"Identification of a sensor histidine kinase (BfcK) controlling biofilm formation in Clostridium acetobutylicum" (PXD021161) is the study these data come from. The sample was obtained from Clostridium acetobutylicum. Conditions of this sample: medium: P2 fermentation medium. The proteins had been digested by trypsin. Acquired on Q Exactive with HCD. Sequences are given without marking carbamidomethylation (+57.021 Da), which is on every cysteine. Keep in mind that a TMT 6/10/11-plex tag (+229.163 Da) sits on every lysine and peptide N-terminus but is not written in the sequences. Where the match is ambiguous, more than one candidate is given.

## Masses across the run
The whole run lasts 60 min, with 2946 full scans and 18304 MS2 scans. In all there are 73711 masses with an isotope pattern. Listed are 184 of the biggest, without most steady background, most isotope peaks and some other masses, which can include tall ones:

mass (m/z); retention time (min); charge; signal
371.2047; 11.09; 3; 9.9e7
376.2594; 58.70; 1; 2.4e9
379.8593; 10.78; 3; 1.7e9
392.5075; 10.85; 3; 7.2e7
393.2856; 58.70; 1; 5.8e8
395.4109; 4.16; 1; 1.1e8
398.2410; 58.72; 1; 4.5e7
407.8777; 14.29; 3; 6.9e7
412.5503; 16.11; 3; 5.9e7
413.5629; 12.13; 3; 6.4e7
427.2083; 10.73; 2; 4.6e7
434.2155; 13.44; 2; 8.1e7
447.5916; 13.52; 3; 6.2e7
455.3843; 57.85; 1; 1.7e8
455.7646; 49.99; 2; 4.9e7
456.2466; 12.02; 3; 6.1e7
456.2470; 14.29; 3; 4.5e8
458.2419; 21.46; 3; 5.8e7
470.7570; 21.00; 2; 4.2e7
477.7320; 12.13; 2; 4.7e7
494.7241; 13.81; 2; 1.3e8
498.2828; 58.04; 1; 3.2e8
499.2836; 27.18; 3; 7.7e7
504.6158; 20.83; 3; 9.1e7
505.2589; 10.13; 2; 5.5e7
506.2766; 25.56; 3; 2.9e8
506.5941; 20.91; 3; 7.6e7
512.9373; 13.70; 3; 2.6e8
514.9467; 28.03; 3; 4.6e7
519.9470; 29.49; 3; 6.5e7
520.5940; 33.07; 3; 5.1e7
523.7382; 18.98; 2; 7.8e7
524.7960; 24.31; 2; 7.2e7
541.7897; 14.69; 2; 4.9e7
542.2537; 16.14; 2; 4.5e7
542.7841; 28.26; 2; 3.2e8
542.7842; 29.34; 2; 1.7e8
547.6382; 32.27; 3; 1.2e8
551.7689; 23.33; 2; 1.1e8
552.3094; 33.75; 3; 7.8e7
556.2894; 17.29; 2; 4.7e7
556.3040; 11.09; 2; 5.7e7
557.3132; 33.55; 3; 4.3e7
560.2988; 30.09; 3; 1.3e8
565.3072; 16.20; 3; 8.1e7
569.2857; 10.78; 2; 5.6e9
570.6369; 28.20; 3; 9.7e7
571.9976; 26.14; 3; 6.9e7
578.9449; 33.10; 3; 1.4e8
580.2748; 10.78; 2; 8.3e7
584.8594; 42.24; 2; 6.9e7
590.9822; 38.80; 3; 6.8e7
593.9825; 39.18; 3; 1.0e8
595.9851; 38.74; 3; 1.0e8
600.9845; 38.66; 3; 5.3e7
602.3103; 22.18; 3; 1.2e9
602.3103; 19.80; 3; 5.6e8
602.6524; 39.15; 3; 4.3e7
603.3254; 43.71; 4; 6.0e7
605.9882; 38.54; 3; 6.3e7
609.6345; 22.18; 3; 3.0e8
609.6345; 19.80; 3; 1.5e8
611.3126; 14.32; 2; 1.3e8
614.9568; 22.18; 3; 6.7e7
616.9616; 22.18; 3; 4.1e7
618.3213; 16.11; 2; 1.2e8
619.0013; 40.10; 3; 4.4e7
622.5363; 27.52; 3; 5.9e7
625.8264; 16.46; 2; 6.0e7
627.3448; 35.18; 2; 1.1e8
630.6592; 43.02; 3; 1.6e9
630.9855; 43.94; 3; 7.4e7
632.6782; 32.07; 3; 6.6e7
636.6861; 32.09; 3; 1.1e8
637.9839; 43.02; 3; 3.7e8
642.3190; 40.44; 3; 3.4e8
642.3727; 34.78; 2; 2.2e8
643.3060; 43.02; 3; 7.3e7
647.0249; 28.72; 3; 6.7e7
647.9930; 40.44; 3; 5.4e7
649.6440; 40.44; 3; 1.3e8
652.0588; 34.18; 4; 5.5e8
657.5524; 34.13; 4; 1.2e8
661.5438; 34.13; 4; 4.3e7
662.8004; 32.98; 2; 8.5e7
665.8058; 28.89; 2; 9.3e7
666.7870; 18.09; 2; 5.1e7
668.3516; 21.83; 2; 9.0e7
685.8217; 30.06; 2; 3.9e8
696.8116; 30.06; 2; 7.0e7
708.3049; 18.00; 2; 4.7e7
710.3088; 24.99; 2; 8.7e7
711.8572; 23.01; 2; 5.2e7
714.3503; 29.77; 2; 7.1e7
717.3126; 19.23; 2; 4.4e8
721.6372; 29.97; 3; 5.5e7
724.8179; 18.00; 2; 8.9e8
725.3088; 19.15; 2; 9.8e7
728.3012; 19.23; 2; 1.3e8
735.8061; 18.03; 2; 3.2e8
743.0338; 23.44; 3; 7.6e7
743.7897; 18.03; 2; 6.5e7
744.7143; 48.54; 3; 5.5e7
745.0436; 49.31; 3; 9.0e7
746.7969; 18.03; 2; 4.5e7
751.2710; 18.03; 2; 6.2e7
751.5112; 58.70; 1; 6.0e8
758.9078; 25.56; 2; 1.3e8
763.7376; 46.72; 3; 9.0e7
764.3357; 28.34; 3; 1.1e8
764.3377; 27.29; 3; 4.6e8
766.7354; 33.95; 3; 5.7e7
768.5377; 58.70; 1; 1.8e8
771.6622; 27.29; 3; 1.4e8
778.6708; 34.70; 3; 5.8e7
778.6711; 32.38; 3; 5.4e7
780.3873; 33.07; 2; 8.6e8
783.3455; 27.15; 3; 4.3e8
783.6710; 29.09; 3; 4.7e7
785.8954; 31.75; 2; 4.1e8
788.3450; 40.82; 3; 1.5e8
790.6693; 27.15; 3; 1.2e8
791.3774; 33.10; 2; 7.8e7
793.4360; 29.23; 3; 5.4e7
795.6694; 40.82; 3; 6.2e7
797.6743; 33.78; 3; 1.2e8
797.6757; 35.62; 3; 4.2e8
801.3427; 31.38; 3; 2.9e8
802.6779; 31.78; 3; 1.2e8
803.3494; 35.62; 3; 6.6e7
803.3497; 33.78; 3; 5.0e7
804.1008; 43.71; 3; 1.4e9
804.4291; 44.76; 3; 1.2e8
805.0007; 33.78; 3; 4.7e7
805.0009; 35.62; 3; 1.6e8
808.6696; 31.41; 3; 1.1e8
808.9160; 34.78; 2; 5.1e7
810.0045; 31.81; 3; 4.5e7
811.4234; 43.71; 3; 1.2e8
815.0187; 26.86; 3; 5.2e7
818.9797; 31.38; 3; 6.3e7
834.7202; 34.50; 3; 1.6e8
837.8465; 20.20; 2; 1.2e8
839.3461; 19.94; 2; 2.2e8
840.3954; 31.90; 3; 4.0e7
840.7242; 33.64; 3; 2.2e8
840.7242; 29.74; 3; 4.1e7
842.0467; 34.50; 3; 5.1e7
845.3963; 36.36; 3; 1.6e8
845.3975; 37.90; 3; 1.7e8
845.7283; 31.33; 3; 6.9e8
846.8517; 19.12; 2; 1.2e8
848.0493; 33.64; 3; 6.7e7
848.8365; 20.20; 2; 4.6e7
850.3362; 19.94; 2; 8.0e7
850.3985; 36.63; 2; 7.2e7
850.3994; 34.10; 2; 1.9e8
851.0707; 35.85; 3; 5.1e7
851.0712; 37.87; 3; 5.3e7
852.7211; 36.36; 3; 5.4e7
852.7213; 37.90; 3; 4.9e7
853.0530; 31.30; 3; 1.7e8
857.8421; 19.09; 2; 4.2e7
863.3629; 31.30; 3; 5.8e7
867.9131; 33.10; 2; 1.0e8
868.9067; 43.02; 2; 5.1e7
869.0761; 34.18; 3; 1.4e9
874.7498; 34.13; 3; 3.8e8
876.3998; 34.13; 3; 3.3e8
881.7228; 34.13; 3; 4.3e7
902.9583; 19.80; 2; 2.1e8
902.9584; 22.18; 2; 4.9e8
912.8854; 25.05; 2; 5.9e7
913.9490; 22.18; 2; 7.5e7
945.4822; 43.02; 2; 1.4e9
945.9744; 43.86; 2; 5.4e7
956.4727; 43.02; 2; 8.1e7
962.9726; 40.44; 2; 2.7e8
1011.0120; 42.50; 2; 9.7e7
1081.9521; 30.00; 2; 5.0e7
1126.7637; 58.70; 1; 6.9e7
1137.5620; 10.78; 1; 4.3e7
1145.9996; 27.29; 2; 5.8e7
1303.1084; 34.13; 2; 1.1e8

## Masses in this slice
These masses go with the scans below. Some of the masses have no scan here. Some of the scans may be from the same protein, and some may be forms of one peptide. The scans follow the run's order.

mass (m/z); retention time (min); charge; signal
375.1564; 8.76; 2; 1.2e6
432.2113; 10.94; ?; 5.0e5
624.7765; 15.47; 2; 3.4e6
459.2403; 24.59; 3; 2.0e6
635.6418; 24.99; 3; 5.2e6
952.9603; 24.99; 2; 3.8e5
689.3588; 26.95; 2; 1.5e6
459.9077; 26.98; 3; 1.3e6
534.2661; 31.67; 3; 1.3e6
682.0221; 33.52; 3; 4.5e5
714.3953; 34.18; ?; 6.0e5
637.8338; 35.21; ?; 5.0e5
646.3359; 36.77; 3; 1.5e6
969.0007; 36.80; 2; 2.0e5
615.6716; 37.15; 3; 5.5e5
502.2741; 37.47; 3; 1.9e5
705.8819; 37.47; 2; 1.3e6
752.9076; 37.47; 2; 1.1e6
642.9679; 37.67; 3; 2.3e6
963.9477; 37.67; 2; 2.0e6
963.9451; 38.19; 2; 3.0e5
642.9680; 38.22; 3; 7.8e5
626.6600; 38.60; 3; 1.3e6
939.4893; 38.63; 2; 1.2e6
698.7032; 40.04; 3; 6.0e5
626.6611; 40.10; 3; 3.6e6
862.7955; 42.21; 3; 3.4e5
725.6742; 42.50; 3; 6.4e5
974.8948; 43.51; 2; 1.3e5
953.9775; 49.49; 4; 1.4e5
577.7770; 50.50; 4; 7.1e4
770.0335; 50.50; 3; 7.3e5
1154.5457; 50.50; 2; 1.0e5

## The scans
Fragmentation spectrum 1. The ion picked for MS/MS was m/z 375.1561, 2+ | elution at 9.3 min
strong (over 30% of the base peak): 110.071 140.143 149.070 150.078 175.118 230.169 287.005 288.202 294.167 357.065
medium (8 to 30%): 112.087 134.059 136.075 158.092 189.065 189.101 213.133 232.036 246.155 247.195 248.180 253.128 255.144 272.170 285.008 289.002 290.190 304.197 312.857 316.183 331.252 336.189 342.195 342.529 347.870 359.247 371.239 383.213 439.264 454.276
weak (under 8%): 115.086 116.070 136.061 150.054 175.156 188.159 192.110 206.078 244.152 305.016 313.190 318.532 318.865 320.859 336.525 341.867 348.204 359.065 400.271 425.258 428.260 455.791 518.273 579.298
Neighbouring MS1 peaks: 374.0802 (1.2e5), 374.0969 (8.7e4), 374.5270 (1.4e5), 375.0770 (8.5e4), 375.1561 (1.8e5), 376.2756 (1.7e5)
Annotated peaks: no assignments
Assignment: no reliable match

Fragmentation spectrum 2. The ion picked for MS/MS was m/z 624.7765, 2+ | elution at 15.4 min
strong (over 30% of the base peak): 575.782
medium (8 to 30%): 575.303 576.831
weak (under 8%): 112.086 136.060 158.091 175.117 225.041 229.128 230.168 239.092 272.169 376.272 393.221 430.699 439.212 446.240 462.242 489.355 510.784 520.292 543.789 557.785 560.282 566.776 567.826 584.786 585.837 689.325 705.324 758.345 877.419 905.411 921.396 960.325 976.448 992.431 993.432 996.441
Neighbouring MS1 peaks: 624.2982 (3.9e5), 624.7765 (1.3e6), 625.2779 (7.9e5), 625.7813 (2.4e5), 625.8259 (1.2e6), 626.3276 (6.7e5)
Annotated peaks: y1 175.117, y3 393.221, b2 446.240, b3 560.282, b4 689.325, y1-NH3 158.091, y2-NH3 229.128, y4-H3PO4 462.242, y6-H3PO4 705.324, b5-H3PO4 758.345, b6-H3PO4 905.411, b7-H3PO4 976.448, prec-H3PO4(2+) 575.782, imm(R-NH3) 112.086, tag ion 230.168
Assignment: SENES[+79.9663]FAR
Reliability: 99%
Close rivals: none found
Protein: Anti-sigma F factor (spoIIAB, Q97GQ9)

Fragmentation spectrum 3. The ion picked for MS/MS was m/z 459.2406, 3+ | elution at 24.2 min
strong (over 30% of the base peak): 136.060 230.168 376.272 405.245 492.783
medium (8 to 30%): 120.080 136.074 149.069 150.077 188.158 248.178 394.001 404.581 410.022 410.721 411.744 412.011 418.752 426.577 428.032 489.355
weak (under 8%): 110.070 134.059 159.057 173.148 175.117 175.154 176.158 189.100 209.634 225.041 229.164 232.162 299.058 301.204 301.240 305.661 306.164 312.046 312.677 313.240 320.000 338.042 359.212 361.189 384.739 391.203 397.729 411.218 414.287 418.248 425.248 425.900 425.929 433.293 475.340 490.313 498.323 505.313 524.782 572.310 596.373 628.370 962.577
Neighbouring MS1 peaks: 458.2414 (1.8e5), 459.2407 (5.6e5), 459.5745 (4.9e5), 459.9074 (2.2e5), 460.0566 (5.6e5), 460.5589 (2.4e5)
Annotated peaks: no assignments
Assignment: none found

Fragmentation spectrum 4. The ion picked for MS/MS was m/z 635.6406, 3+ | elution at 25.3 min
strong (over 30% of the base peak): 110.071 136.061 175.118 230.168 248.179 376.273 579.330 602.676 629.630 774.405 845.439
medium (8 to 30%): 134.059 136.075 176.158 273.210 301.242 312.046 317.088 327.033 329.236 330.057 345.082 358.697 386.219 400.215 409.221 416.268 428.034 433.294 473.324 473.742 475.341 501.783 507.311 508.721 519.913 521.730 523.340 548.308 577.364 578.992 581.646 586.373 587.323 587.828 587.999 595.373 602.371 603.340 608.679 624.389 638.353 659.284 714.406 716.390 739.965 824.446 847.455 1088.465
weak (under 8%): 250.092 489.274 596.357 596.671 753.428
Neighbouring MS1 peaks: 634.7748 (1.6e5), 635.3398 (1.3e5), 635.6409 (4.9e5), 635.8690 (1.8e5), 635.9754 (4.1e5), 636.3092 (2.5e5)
Annotated peaks: y1 175.118, y4 489.274, y7 774.405, y8 845.439, y9 1088.465, b1 329.236, b2 416.268, b3 579.330, b4 716.390, b4(2+) 358.697, b5(2+) 409.221, b9(2+) 659.284, b5-H2O(2+) 400.215, b6-H2O(2+) 521.730, a1 301.242, prec-H2O(3+) 629.630, imm(H) 110.071, imm(Y) 136.075, tag ion 230.168
Assignment: VSYHTY[+79.9663]AGEVQSVR
Reliability: 99%
Close rivals: none found
Protein: Oligopeptide ABC transporter, ATPase component (oppD, Q97D51)

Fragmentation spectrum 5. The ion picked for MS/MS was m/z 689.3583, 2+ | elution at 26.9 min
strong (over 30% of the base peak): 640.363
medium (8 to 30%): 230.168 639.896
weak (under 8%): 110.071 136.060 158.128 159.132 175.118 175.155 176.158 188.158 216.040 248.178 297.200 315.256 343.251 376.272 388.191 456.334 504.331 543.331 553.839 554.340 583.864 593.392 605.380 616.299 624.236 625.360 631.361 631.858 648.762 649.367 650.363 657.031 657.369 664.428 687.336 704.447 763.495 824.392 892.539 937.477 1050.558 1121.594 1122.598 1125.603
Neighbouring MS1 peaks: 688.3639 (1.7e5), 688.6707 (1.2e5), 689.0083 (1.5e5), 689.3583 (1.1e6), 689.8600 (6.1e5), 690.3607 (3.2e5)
Annotated peaks: y1 175.118, b1 343.251, b2 456.334, b3 593.392, b4 664.428, b5 763.495, b6 892.539, y4-H3PO4 388.191, y6-H3PO4 616.299, y7-H3PO4 687.336, y8-H3PO4 824.392, y9-H3PO4 937.477, a1 315.256, prec-H3PO4(2+) 640.363, imm(H) 110.071, tag ion 230.168
Assignment: ILHAVES[+79.9663]GSR
Reliability: 65%
Close rivals: ILHAVESGS[+79.9663]R, probability 30%
Same sequence; the site is what is uncertain.
Protein: Uncharacterized protein, homolog of YCGL B.subtilis (CA_C1497, Q97IY9)

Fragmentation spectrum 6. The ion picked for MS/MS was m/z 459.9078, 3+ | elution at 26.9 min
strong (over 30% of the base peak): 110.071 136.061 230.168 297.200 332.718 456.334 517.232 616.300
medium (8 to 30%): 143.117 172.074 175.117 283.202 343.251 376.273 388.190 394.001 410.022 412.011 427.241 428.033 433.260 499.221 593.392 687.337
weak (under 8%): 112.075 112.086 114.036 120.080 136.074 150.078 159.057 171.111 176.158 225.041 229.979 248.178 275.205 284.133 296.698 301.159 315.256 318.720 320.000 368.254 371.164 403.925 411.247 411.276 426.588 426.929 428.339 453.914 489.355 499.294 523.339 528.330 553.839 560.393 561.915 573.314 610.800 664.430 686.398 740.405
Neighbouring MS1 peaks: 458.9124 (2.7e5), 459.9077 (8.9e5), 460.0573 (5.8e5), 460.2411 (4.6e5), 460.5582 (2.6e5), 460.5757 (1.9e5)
Annotated peaks: y1 175.117, b1 343.251, b2 456.334, b3 593.392, b3(2+) 297.200, b4 664.430, b4(2+) 332.718, y3-H3PO4 301.159, y4-H3PO4 388.190, y5-H3PO4 517.232, y6-H3PO4 616.300, y7-H3PO4 687.337, a1 315.256, a2 428.339, prec-H3PO4(3+) 427.241, AV-CO internal 143.117, AV internal 171.111, imm(H) 110.071, imm(R-NH3) 112.086, tag ion 230.168
Assignment: ILHAVESGS[+79.9663]R
Reliability: 60%
Close rivals: ILHAVES[+79.9663]GSR, probability 35%
Same sequence; the site is what is uncertain.
Protein: Uncharacterized protein, homolog of YCGL B.subtilis (CA_C1497, Q97IY9)

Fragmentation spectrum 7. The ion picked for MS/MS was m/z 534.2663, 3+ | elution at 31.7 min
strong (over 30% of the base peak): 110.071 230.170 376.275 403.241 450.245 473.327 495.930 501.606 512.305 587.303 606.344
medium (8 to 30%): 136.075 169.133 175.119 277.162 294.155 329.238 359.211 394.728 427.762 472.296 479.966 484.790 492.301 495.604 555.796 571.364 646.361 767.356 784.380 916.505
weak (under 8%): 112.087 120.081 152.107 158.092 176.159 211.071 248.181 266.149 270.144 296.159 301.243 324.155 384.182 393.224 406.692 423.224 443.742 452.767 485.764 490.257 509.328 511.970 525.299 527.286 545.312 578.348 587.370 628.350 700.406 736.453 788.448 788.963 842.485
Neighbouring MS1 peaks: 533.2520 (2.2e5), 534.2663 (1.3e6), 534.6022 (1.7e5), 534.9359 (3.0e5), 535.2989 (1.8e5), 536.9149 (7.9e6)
Annotated peaks: y1 175.119, y3 393.224, y4 450.245, y5 587.303, y5(2+) 294.155, b1 329.238, b2 492.301, b3 606.344, y1-NH3 158.092, y7-H3PO4 784.380, b5-H3PO4 788.448, b6-H3PO4 916.505, b7-H3PO4(2+) 527.286, b8-H3PO4(2+) 555.796, a1 301.243, a3 578.348, prec-H3PO4(3+) 501.606, imm(H) 110.071, imm(R-NH3) 112.087, imm(F) 120.081, imm(Y) 136.075, tag ion 230.170
Assignment: VYNLS[+79.9663]QHGFAR
Reliability: 99%
Close rivals: none found
Protein: Galactose mutarotase related enzyme (CA_C3032, Q97ES5)

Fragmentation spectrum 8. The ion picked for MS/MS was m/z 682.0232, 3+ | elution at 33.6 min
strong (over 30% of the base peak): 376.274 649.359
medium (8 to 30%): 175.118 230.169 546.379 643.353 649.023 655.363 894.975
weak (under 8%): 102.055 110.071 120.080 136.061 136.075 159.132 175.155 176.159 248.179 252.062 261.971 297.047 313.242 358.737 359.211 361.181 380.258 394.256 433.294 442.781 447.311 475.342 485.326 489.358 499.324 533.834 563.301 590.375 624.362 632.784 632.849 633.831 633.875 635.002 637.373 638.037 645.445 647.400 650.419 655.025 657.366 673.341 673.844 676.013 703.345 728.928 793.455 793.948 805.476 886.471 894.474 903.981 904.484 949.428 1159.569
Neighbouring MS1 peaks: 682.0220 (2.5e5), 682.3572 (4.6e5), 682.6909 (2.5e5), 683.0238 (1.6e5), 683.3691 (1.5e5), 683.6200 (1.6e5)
Annotated peaks: y1 175.118, y3 361.181, b1 359.211, b2(2+) 358.737, b3(2+) 394.256, b4(2+) 442.781, b5(2+) 499.324, y8-H3PO4 949.428, y10-H3PO4 1159.569, b6-H3PO4(2+) 533.834, b7-H3PO4(2+) 590.375, b8-H3PO4(2+) 647.400, b9-H3PO4(2+) 728.928, b10-H3PO4(2+) 793.455, prec-H3PO4(3+) 649.359, prec-H2O(3+) 676.013, imm(E) 102.055, imm(Y) 136.075, tag ion 230.169
Assignment: EKAPIS[+79.9663]INYEGER
Reliability: 99%
Close rivals: none found
Protein: Chaperone protein DnaK (dnaK, Q97LT2)

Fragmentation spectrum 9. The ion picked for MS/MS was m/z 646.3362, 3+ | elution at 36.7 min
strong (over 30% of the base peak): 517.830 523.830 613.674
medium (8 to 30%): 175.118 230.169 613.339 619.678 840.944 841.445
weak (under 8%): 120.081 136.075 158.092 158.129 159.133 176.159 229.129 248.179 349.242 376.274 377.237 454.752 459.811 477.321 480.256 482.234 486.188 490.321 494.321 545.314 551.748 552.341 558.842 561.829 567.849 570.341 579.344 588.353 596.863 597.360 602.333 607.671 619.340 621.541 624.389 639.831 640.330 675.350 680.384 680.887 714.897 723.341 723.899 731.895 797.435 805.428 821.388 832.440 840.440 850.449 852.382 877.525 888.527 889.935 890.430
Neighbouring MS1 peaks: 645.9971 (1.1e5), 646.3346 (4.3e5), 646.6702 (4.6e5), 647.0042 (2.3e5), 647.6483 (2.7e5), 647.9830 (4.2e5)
Annotated peaks: y1 175.118, y4 480.256, y6 723.341, y7 852.382, b1 377.237, b2 490.321, b4(2+) 459.811, y1-NH3 158.092, y2-NH3 229.129, y9-H3PO4(2+) 639.831, y10-H3PO4(2+) 675.350, y11-H3PO4(2+) 731.895, b5-H3PO4(2+) 494.321, b6-H3PO4(2+) 558.842, b8-H3PO4(2+) 680.384, b9-H3PO4(2+) 723.899, b10-H3PO4(2+) 797.435, a1 349.242, prec-H3PO4(3+) 613.674, prec-H2O(3+) 640.330, imm(F) 120.081, tag ion 230.169, b8-H3PO4(2+) iso1 680.887
Assignment: FLAKS[+79.9663]ENESFAR
Reliability: 99%
Close rivals: none found
Protein: Anti-sigma F factor (spoIIAB, Q97GQ9)

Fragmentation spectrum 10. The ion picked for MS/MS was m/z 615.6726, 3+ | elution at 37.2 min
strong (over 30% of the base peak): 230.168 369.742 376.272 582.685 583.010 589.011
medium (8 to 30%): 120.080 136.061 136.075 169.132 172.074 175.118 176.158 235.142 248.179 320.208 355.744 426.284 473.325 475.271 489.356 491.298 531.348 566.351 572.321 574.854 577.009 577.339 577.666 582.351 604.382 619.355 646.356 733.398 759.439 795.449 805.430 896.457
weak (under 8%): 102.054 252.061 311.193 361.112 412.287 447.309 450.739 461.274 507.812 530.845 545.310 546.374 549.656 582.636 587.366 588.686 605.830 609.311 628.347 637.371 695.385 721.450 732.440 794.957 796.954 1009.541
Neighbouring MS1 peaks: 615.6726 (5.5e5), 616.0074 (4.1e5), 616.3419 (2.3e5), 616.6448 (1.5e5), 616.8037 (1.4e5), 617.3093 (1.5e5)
Annotated peaks: y1 376.272, y2 491.298, y3 619.355, y4 733.398, y5 896.457, y6 1009.541, b6(2+) 475.271, b4-H3PO4(2+) 320.208, b5-H3PO4(2+) 369.742, b6-H3PO4(2+) 426.284, b7-H3PO4(2+) 507.812, prec-H3PO4(3+) 583.010, imm(Y) 136.075, tag ion 230.168
Assignment: LRAS[+79.9663]VLYNQDK
Reliability: 99%
Close rivals: none found
Protein: Hydrogene dehydrogenase (hydA, Q7D472)

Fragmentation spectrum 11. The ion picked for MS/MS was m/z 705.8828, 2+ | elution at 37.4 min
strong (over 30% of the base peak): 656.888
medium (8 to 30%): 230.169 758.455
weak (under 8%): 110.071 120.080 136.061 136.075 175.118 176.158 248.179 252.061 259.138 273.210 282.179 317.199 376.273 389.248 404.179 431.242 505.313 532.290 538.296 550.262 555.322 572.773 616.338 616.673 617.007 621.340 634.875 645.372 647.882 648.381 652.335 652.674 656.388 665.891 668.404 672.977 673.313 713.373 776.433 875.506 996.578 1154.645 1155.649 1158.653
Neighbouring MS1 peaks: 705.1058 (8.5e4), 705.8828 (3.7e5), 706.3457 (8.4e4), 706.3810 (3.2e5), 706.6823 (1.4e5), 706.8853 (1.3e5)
Annotated peaks: y1 175.118, y3 389.248, b1 317.199, b2 431.242, b3 532.290, b4 645.372, b5 758.455, y2-NH3 259.138, y5-H3PO4 555.322, y6-H3PO4 668.404, y9-H3PO4 996.578, prec-H3PO4(2+) 656.888, tag ion 230.169
Assignment: SNTILPS[+79.9663]ITR
Reliability: 99%
Close rivals: none found
Protein: branched-chain-amino-acid transaminase (ilvE, Q97J07)

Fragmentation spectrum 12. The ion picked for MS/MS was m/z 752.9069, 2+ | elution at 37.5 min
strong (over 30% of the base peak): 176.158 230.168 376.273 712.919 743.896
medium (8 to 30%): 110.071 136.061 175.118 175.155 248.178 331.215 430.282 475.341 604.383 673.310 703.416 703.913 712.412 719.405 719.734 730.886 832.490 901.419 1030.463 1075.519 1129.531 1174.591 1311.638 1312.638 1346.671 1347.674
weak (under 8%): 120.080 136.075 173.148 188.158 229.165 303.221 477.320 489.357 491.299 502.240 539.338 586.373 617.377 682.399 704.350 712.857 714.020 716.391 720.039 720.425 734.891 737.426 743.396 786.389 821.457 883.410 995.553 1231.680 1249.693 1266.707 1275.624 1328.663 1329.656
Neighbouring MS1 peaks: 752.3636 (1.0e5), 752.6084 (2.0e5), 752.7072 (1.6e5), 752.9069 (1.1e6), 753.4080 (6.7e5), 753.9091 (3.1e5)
Annotated peaks: y1 376.273, y2 475.341, y3 604.383, y4 719.405, y5 832.490, y6 1075.519, y7 1174.591, b1 331.215, b2 430.282, b3 673.310, b4 786.389, b5 901.419, b6 1030.463, b7 1129.531, y3-H2O 586.373, b5-H2O 883.410, a1 303.221, prec-H3PO4(2+) 703.913, prec-H2O(2+) 743.896, imm(Y) 136.075, tag ion 230.168
Assignment: TVY[+79.9663]LDEVK
Reliability: 99%
Close rivals: none found
Protein: branched-chain-amino-acid transaminase (ilvE, Q97J07)

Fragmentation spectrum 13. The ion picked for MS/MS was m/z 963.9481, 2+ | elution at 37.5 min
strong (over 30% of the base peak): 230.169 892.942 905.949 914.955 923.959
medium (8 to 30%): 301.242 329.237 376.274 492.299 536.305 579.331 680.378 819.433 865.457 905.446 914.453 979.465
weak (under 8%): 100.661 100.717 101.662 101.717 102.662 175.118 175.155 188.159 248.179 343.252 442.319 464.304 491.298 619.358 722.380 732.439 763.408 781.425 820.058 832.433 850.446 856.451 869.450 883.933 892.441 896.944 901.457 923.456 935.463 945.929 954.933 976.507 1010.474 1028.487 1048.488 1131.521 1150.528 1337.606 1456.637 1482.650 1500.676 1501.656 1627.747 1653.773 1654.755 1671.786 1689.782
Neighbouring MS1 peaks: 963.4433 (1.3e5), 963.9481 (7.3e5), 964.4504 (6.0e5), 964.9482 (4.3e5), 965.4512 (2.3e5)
Annotated peaks: y1 376.274, y2 536.305, y3 722.380, y4 819.433, y5 979.465, b1 329.237, b2 492.299, b3 579.331, b4 680.378, b5 781.425, y6-H3PO4 1048.488, y9-H3PO4 1337.606, y10-H3PO4 1500.676, b5-H2O 763.408, b6-H3PO4 850.446, b7-H3PO4 1010.474, a1 301.242, a2 464.304, prec-H3PO4(2+) 914.955, prec-H2O(2+) 954.933, tag ion 230.169
Assignment: VYSTTS[+79.9663]CPWCK
Reliability: 98%
Close rivals: none found
Protein: Glutaredoxin (CA_C2777, Q97FG2)

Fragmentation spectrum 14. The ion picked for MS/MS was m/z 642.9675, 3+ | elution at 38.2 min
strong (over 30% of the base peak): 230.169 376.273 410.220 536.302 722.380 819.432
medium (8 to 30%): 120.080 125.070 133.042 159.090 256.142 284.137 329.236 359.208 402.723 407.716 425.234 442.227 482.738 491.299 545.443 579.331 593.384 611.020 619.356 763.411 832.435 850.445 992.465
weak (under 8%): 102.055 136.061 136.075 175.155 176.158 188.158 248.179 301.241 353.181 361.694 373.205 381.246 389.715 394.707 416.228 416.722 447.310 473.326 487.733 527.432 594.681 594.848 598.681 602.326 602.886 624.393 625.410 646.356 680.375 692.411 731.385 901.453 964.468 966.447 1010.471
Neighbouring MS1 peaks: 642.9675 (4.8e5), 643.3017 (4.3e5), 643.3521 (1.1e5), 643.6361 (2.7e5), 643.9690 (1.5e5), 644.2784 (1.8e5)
The same neutral mass as scan 13, at another charge. A modification may sit on another residue here, which would move the fragments between the two sites. The peaks in common include that scan's b1, b3, b4, y1, y2, y3 and y4.
Annotated peaks: y1 376.273, y2 536.302, y3 722.380, y3(2+) 361.694, y4 819.432, y4(2+) 410.220, b1 329.236, b3 579.331, b4 680.375, y3-NH3(2+) 353.181, b5-H3PO4 763.411, b6-H3PO4 850.445, b7-H3PO4 1010.471, a1 301.241, PW-CO internal 256.142, PW internal 284.137, imm(C(cam)) 133.042, imm(Y) 136.075, imm(W) 159.090, tag ion 230.169
Assignment: VYSTT[+79.9663]SCPWCK
Reliability: 70%
Close rivals: VYSTTS[+79.9663]CPWCK, probability 25%
Same sequence; the site is what is uncertain.
Protein: Glutaredoxin (CA_C2777, Q97FG2)

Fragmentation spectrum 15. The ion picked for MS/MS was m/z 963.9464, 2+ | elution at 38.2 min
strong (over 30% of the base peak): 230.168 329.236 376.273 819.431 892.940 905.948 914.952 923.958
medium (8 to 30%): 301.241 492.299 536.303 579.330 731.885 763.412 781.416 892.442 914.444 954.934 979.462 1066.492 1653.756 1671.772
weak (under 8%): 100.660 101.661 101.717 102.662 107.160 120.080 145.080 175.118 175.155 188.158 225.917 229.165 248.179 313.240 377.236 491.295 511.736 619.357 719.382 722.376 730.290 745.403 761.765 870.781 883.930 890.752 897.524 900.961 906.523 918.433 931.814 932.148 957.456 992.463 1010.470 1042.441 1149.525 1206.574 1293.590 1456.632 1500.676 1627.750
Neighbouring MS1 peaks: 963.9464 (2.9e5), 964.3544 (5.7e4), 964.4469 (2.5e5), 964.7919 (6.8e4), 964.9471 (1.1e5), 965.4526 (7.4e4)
The same precursor as scan 13. A modification may sit on another residue here, which would move the fragments between the two sites. The peaks in common include that scan's b1, b2, b3, y1, y2, y3, y4 and y5.
Annotated peaks: y1 376.273, y2 536.303, y3 722.376, y4 819.431, y5 979.462, y6 1066.492, b1 329.236, b2 492.299, b3 579.330, y7-H3PO4 1149.525, y10-H3PO4 1500.676, b5-H3PO4 763.412, b7-H3PO4 1010.470, a1 301.241, prec-H3PO4(2+) 914.952, prec-H2O(2+) 954.934, tag ion 230.168
Assignment: VYSTT[+79.9663]SCPWCK
Reliability: 65%
Close rivals: VYST[+79.9663]TSCPWCK, probability 30%
Same sequence; the site is what is uncertain.
Protein: Glutaredoxin (CA_C2777, Q97FG2)

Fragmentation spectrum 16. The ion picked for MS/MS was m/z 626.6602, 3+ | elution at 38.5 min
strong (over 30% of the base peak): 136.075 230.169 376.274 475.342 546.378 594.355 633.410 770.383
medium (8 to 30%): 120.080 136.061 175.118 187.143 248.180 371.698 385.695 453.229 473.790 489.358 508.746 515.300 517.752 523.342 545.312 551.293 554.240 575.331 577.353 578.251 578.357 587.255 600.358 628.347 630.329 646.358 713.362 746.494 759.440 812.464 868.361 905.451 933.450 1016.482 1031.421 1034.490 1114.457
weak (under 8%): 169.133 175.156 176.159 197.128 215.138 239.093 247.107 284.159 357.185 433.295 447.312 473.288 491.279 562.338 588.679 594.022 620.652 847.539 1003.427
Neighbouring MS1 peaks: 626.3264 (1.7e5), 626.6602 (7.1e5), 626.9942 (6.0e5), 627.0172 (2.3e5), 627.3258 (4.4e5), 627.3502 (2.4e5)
Annotated peaks: y1 376.274, y2 475.342, y3 546.378, y4 633.410, y5 746.494, y6 847.539, b3 515.300, b4 630.329, b6 868.361, b7 1031.421, b5-H3PO4 713.362, b6-H3PO4 770.383, b7-H3PO4 933.450, b8-H3PO4 1034.490, b8-H2O 1114.457, a7 1003.427, prec-H2O(3+) 620.652, TL-CO internal 187.143, TL-H2O internal 197.128, TL internal 215.138, imm(Y) 136.075, tag ion 230.169
Assignment: VADDT[+79.9663]GYTLSAVK
Reliability: 99%
Close rivals: none found
Protein: Chaperone protein DnaK (dnaK, Q97LT2)

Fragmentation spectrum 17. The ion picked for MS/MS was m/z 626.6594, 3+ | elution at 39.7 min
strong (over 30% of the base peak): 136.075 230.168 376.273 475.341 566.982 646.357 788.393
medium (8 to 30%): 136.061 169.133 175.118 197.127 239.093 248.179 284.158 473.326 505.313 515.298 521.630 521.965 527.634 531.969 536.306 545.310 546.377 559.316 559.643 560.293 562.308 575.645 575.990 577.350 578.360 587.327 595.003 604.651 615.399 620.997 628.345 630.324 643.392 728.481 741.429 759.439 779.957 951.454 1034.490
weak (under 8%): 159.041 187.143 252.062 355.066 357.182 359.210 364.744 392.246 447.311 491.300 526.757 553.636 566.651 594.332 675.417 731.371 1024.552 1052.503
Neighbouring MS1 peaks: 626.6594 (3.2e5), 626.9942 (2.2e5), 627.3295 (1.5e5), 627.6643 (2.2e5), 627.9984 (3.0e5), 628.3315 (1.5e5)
Same precursor as scan 16. A modification may sit on another residue here, which would move the fragments between the two sites. The peaks in common include that scan's b3, b4, y1, y2 and y3.
Annotated peaks: y1 376.273, y2 475.341, y3 546.377, b3 515.298, b4 630.324, b5 731.371, b6 788.393, b7 951.454, b8 1052.503, y4-H3PO4 615.399, y5-H3PO4 728.481, y5-H3PO4(2+) 364.744, b8-H2O 1034.490, imm(Y) 136.075, tag ion 230.168
Assignment: VADDTGYTLS[+79.9663]AVK
Reliability: 99%
Close rivals: none found
Protein: Chaperone protein DnaK (dnaK, Q97LT2)

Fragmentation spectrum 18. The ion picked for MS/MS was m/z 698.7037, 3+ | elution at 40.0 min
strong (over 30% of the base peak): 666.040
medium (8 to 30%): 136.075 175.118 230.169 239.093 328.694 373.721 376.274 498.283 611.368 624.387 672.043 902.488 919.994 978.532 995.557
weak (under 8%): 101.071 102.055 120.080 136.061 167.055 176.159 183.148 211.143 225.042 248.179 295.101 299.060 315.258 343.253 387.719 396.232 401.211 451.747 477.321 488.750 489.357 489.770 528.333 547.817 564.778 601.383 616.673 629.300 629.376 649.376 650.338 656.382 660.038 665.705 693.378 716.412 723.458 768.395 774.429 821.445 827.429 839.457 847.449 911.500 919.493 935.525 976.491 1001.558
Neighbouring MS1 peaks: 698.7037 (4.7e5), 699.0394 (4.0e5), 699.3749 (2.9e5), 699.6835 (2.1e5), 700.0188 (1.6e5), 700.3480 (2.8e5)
Annotated peaks: y1 175.118, y3 401.211, y5 656.382, y5(2+) 328.694, y8 995.557, y8(2+) 498.283, y9(2+) 547.817, y11(2+) 693.378, b1 343.253, b4 528.333, b13(2+) 847.449, y6-NH3 768.395, y8-NH3 978.532, y8-NH3(2+) 489.770, y15-H3PO4(2+) 827.429, b5-H3PO4 611.368, b6-H3PO4 774.429, b7-H3PO4 902.488, b8-H3PO4 1001.558, b15-H3PO4(2+) 911.500, a1 315.258, prec-H3PO4(3+) 666.040, PI-CO internal 183.148, PI internal 211.143, imm(Q) 101.071, imm(E) 102.055, imm(Y) 136.075, tag ion 230.169
Assignment: IGGAT[+79.9663]YQVPIEVRPER
Reliability: 99%
Close rivals: none found
Protein: Small ribosomal subunit protein uS7 (rpsG, Q97EH3)

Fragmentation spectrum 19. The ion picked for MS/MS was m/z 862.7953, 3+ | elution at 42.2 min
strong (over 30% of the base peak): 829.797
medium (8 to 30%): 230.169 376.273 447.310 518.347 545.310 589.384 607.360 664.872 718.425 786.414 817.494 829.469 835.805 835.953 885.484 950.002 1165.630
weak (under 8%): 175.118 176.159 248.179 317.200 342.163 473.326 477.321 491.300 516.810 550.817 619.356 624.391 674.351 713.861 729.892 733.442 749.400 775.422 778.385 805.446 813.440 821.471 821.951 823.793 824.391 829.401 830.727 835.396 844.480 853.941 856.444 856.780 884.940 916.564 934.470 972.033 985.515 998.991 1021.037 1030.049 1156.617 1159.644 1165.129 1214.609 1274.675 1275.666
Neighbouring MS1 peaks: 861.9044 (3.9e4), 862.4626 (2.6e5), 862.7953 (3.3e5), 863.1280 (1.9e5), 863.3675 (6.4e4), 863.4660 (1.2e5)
Annotated peaks: y1 376.273, y2 447.310, y3 518.347, y4 589.384, y5 718.425, y6 817.494, y7 916.564, y9 1159.644, y10 1274.675, y14(2+) 1021.037, b1 317.200, b3 545.310, b4 674.351, b8(2+) 713.861, b9(2+) 778.385, b10(2+) 835.396, b11(2+) 884.940, b12(2+) 934.470, b13(2+) 998.991, y14-H3PO4(2+) 972.033, b6-H3PO4(2+) 550.817, b7-H3PO4(2+) 607.360, b8-H3PO4(2+) 664.872, b10-H3PO4(2+) 786.414, b11-H3PO4(2+) 835.953, b12-H3PO4(2+) 885.484, b13-H3PO4(2+) 950.002, b14-H3PO4(2+) 985.515, prec-H3PO4(3+) 829.797, prec-H2O(3+) 856.444, prec-NH3(3+) 856.780, tag ion 230.169
Assignment: SIDEKS[+79.9663]IDENVVEAAAK with an M+1 precursor
Reliability: 99%
Close rivals: none found
Protein: Chaperone protein DnaK (dnaK, Q97LT2)

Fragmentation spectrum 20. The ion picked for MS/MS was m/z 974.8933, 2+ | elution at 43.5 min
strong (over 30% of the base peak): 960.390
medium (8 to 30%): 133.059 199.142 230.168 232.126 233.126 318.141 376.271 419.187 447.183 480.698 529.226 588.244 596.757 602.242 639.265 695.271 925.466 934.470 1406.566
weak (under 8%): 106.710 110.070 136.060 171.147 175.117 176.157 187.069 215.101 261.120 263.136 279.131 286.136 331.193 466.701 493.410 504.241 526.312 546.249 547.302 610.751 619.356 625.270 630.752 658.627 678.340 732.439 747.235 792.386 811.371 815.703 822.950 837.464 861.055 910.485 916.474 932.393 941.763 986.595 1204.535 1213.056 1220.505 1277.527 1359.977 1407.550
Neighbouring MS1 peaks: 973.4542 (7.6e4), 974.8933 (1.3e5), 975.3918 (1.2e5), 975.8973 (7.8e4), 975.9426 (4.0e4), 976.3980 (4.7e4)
Annotated peaks: no assignments
Assignment: none found

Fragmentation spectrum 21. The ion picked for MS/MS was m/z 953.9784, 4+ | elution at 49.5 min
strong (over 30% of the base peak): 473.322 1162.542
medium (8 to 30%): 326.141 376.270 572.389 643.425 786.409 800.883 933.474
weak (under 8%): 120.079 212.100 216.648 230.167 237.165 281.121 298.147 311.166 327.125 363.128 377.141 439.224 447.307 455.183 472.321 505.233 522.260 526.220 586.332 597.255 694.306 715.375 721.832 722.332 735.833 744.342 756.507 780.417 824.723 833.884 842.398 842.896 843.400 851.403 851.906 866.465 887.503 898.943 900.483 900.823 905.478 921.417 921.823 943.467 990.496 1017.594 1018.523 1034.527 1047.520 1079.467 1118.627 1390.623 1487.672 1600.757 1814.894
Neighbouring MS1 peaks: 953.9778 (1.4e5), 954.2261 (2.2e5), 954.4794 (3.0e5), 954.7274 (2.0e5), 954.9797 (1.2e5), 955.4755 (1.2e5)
Annotated peaks: y1 376.270, y2 473.322, y2(2+) 237.165, y3 572.389, y4 643.425, y5 756.507, y8 1118.627, b3 586.332, b4 715.375, b5 786.409, b6 933.474, b7 990.496, b8 1047.520, b9 1162.542, b12 1487.672, b13 1600.757, b15 1814.894, a6 905.478, PN internal 212.100, PNN internal 326.141, DPN internal 327.125, TNM[+15.9949] internal 363.128, FGGD internal 377.141, PNNI internal 439.224, imm(F) 120.079, tag ion 230.167
Assignment: ENIEAFGGDPNNITIAGES[+79.9663]AGAASVTNM[+15.9949]LAVPK
Reliability: 45%
Close rivals: ENIEAFGGDPNNITIAGESAGAAS[+79.9663]VTNM[+15.9949]LAVPK, probability 45%; ENIEAFGGDPNNIT[+79.9663]IAGESAGAASVTNM[+15.9949]LAVPK, probability 10%
Same sequence; the site is what is uncertain.
Protein: Carboxylic ester hydrolase (pnba, Q97TP8)

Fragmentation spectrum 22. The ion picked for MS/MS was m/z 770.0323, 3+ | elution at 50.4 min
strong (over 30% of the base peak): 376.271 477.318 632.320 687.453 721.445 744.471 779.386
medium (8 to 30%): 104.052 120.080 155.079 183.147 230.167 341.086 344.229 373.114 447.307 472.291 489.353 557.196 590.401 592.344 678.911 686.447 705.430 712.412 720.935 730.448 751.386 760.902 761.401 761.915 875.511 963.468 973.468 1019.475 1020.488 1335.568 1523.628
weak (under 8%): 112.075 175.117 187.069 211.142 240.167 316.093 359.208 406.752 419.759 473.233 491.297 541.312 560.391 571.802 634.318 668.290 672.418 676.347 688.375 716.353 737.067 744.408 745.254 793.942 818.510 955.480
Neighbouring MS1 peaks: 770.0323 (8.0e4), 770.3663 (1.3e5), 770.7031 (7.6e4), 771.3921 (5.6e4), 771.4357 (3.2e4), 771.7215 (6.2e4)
Annotated peaks: y1 376.271, y2 477.318, y3 590.401, y4 687.453, y4(2+) 344.229, y5 744.471, y6 875.511, b1 359.208, b2 472.291, b3 632.320, b4 779.386, b6 963.468, b7 1020.488, y12-H3PO4(2+) 716.353, b10-H3PO4 1335.568, b12-H3PO4 1523.628, GP internal 155.079, PI-CO internal 183.147, PI internal 211.142, imm(M) 104.052, imm(F) 120.080, tag ion 230.167
Assignment: EICFPSGMS[+79.9663]DMGPITK
Reliability: 95%
Close rivals: none found
Protein: branched-chain-amino-acid transaminase (ilvE, Q97J07)

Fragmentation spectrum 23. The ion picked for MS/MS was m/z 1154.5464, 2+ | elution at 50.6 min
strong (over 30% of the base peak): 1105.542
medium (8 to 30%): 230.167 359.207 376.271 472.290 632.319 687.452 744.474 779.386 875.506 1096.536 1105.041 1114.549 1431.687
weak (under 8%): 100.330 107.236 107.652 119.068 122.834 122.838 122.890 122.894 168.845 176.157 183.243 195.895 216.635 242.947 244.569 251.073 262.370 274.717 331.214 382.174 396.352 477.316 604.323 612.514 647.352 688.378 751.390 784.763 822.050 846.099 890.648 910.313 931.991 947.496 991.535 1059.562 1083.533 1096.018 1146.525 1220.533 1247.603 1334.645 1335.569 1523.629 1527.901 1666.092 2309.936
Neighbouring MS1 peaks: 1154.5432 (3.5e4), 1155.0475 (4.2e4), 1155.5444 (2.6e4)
The same neutral mass as scan 22, in a different charge state and at about the same time. Shared peaks include that scan's b2, b3, b4, y1, y2, y4, y5 and y6.
Annotated peaks: y1 376.271, y2 477.316, y4 687.452, y5 744.474, y6 875.506, b1 359.207, b2 472.290, b3 632.319, b4 779.386, y8-H3PO4 1059.562, y10-H3PO4 1247.603, y11-H3PO4 1334.645, y12-H3PO4 1431.687, b10-H3PO4 1335.569, b12-H3PO4 1523.629, a1 331.214, a3 604.323, a4 751.390, prec-H3PO4(2+) 1105.542, tag ion 230.167
Assignment: EICFPSGMS[+79.9663]DMGPITK
Reliability: 90%
Close rivals: EICFPS[+79.9663]GMSDMGPITK, probability 10%
Same sequence; the site is what is uncertain.
Protein: branched-chain-amino-acid transaminase (ilvE, Q97J07)

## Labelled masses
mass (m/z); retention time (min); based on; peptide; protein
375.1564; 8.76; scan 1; no label; -
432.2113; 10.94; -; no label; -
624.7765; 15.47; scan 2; SENES[+79.9663]FAR; spoIIAB
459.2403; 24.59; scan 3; no label; -
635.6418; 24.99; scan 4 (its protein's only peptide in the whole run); VSYHTY[+79.9663]AGEVQSVR; oppD (rests on one peptide)
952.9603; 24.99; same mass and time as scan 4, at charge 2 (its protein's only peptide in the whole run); VSYHTY[+79.9663]AGEVQSVR; oppD (rests on one peptide)
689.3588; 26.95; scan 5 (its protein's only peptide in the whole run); ILHAVES[+79.9663]GSR (site uncertain); Uncharacterized protein, homolog of YCGL B.subtilis (Q97IY9) (rests on one peptide)
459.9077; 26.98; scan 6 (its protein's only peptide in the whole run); ILHAVESGS[+79.9663]R (site uncertain); Uncharacterized protein, homolog of YCGL B.subtilis (Q97IY9) (rests on one peptide)
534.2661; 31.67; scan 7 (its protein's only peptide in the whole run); VYNLS[+79.9663]QHGFAR; Galactose mutarotase related enzyme (Q97ES5) (rests on one peptide)
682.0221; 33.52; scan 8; EKAPIS[+79.9663]INYEGER; dnaK
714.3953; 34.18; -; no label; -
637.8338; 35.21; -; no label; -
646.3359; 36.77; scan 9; FLAKS[+79.9663]ENESFAR; spoIIAB
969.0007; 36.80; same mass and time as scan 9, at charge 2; FLAKS[+79.9663]ENESFAR; spoIIAB
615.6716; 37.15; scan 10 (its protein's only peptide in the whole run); LRAS[+79.9663]VLYNQDK; hydA (rests on one peptide)
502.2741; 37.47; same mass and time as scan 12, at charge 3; TVY[+79.9663]LDEVK; ilvE
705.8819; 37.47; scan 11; SNTILPS[+79.9663]ITR; ilvE
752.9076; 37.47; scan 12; TVY[+79.9663]LDEVK; ilvE
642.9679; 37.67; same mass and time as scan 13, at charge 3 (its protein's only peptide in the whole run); VYSTTS[+79.9663]CPWCK; Glutaredoxin (Q97FG2) (rests on one peptide)
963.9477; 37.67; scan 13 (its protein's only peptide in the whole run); VYSTTS[+79.9663]CPWCK; Glutaredoxin (Q97FG2) (rests on one peptide)
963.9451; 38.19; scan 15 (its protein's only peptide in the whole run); VYSTT[+79.9663]SCPWCK (site uncertain); Glutaredoxin (Q97FG2) (rests on one peptide)
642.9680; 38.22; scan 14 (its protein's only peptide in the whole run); VYSTT[+79.9663]SCPWCK (site uncertain); Glutaredoxin (Q97FG2) (rests on one peptide)
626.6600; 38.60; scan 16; VADDT[+79.9663]GYTLSAVK; dnaK
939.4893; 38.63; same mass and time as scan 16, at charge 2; VADDT[+79.9663]GYTLSAVK; dnaK
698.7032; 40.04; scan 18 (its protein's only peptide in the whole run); IGGAT[+79.9663]YQVPIEVRPER; rpsG (rests on one peptide)
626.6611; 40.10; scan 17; VADDTGYTLS[+79.9663]AVK; dnaK
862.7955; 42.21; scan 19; SIDEKS[+79.9663]IDENVVEAAAK with an M+1 precursor; dnaK
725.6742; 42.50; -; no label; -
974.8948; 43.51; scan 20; no label; -
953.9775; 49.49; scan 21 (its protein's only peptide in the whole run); ENIEAFGGDPNNITIAGES[+79.9663]AGAASVTNM[+15.9949]LAVPK (site uncertain); pnba (rests on one peptide)
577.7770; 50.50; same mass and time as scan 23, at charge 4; EICFPSGMS[+79.9663]DMGPITK (site uncertain); ilvE
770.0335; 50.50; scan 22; EICFPSGMS[+79.9663]DMGPITK; ilvE
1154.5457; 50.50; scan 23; EICFPSGMS[+79.9663]DMGPITK (site uncertain); ilvE

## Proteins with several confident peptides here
- Scans 2 and 9: 2 peptides of Anti-sigma F factor (spoIIAB, Q97GQ9). These scans cover residues 10-21 of its 143 residues.
- Scans 8, 16, 17 and 19: 3 peptides of Chaperone protein DnaK (dnaK, Q97LT2). These scans cover residues 251-263, 374-390 and 392-404 of its 551 residues.
- Scans 11, 12, 22 and 23: 3 peptides of branched-chain-amino-acid transaminase (ilvE, Q97J07). These scans cover residues 240-249, 268-275 and 301-316 of its 341 residues.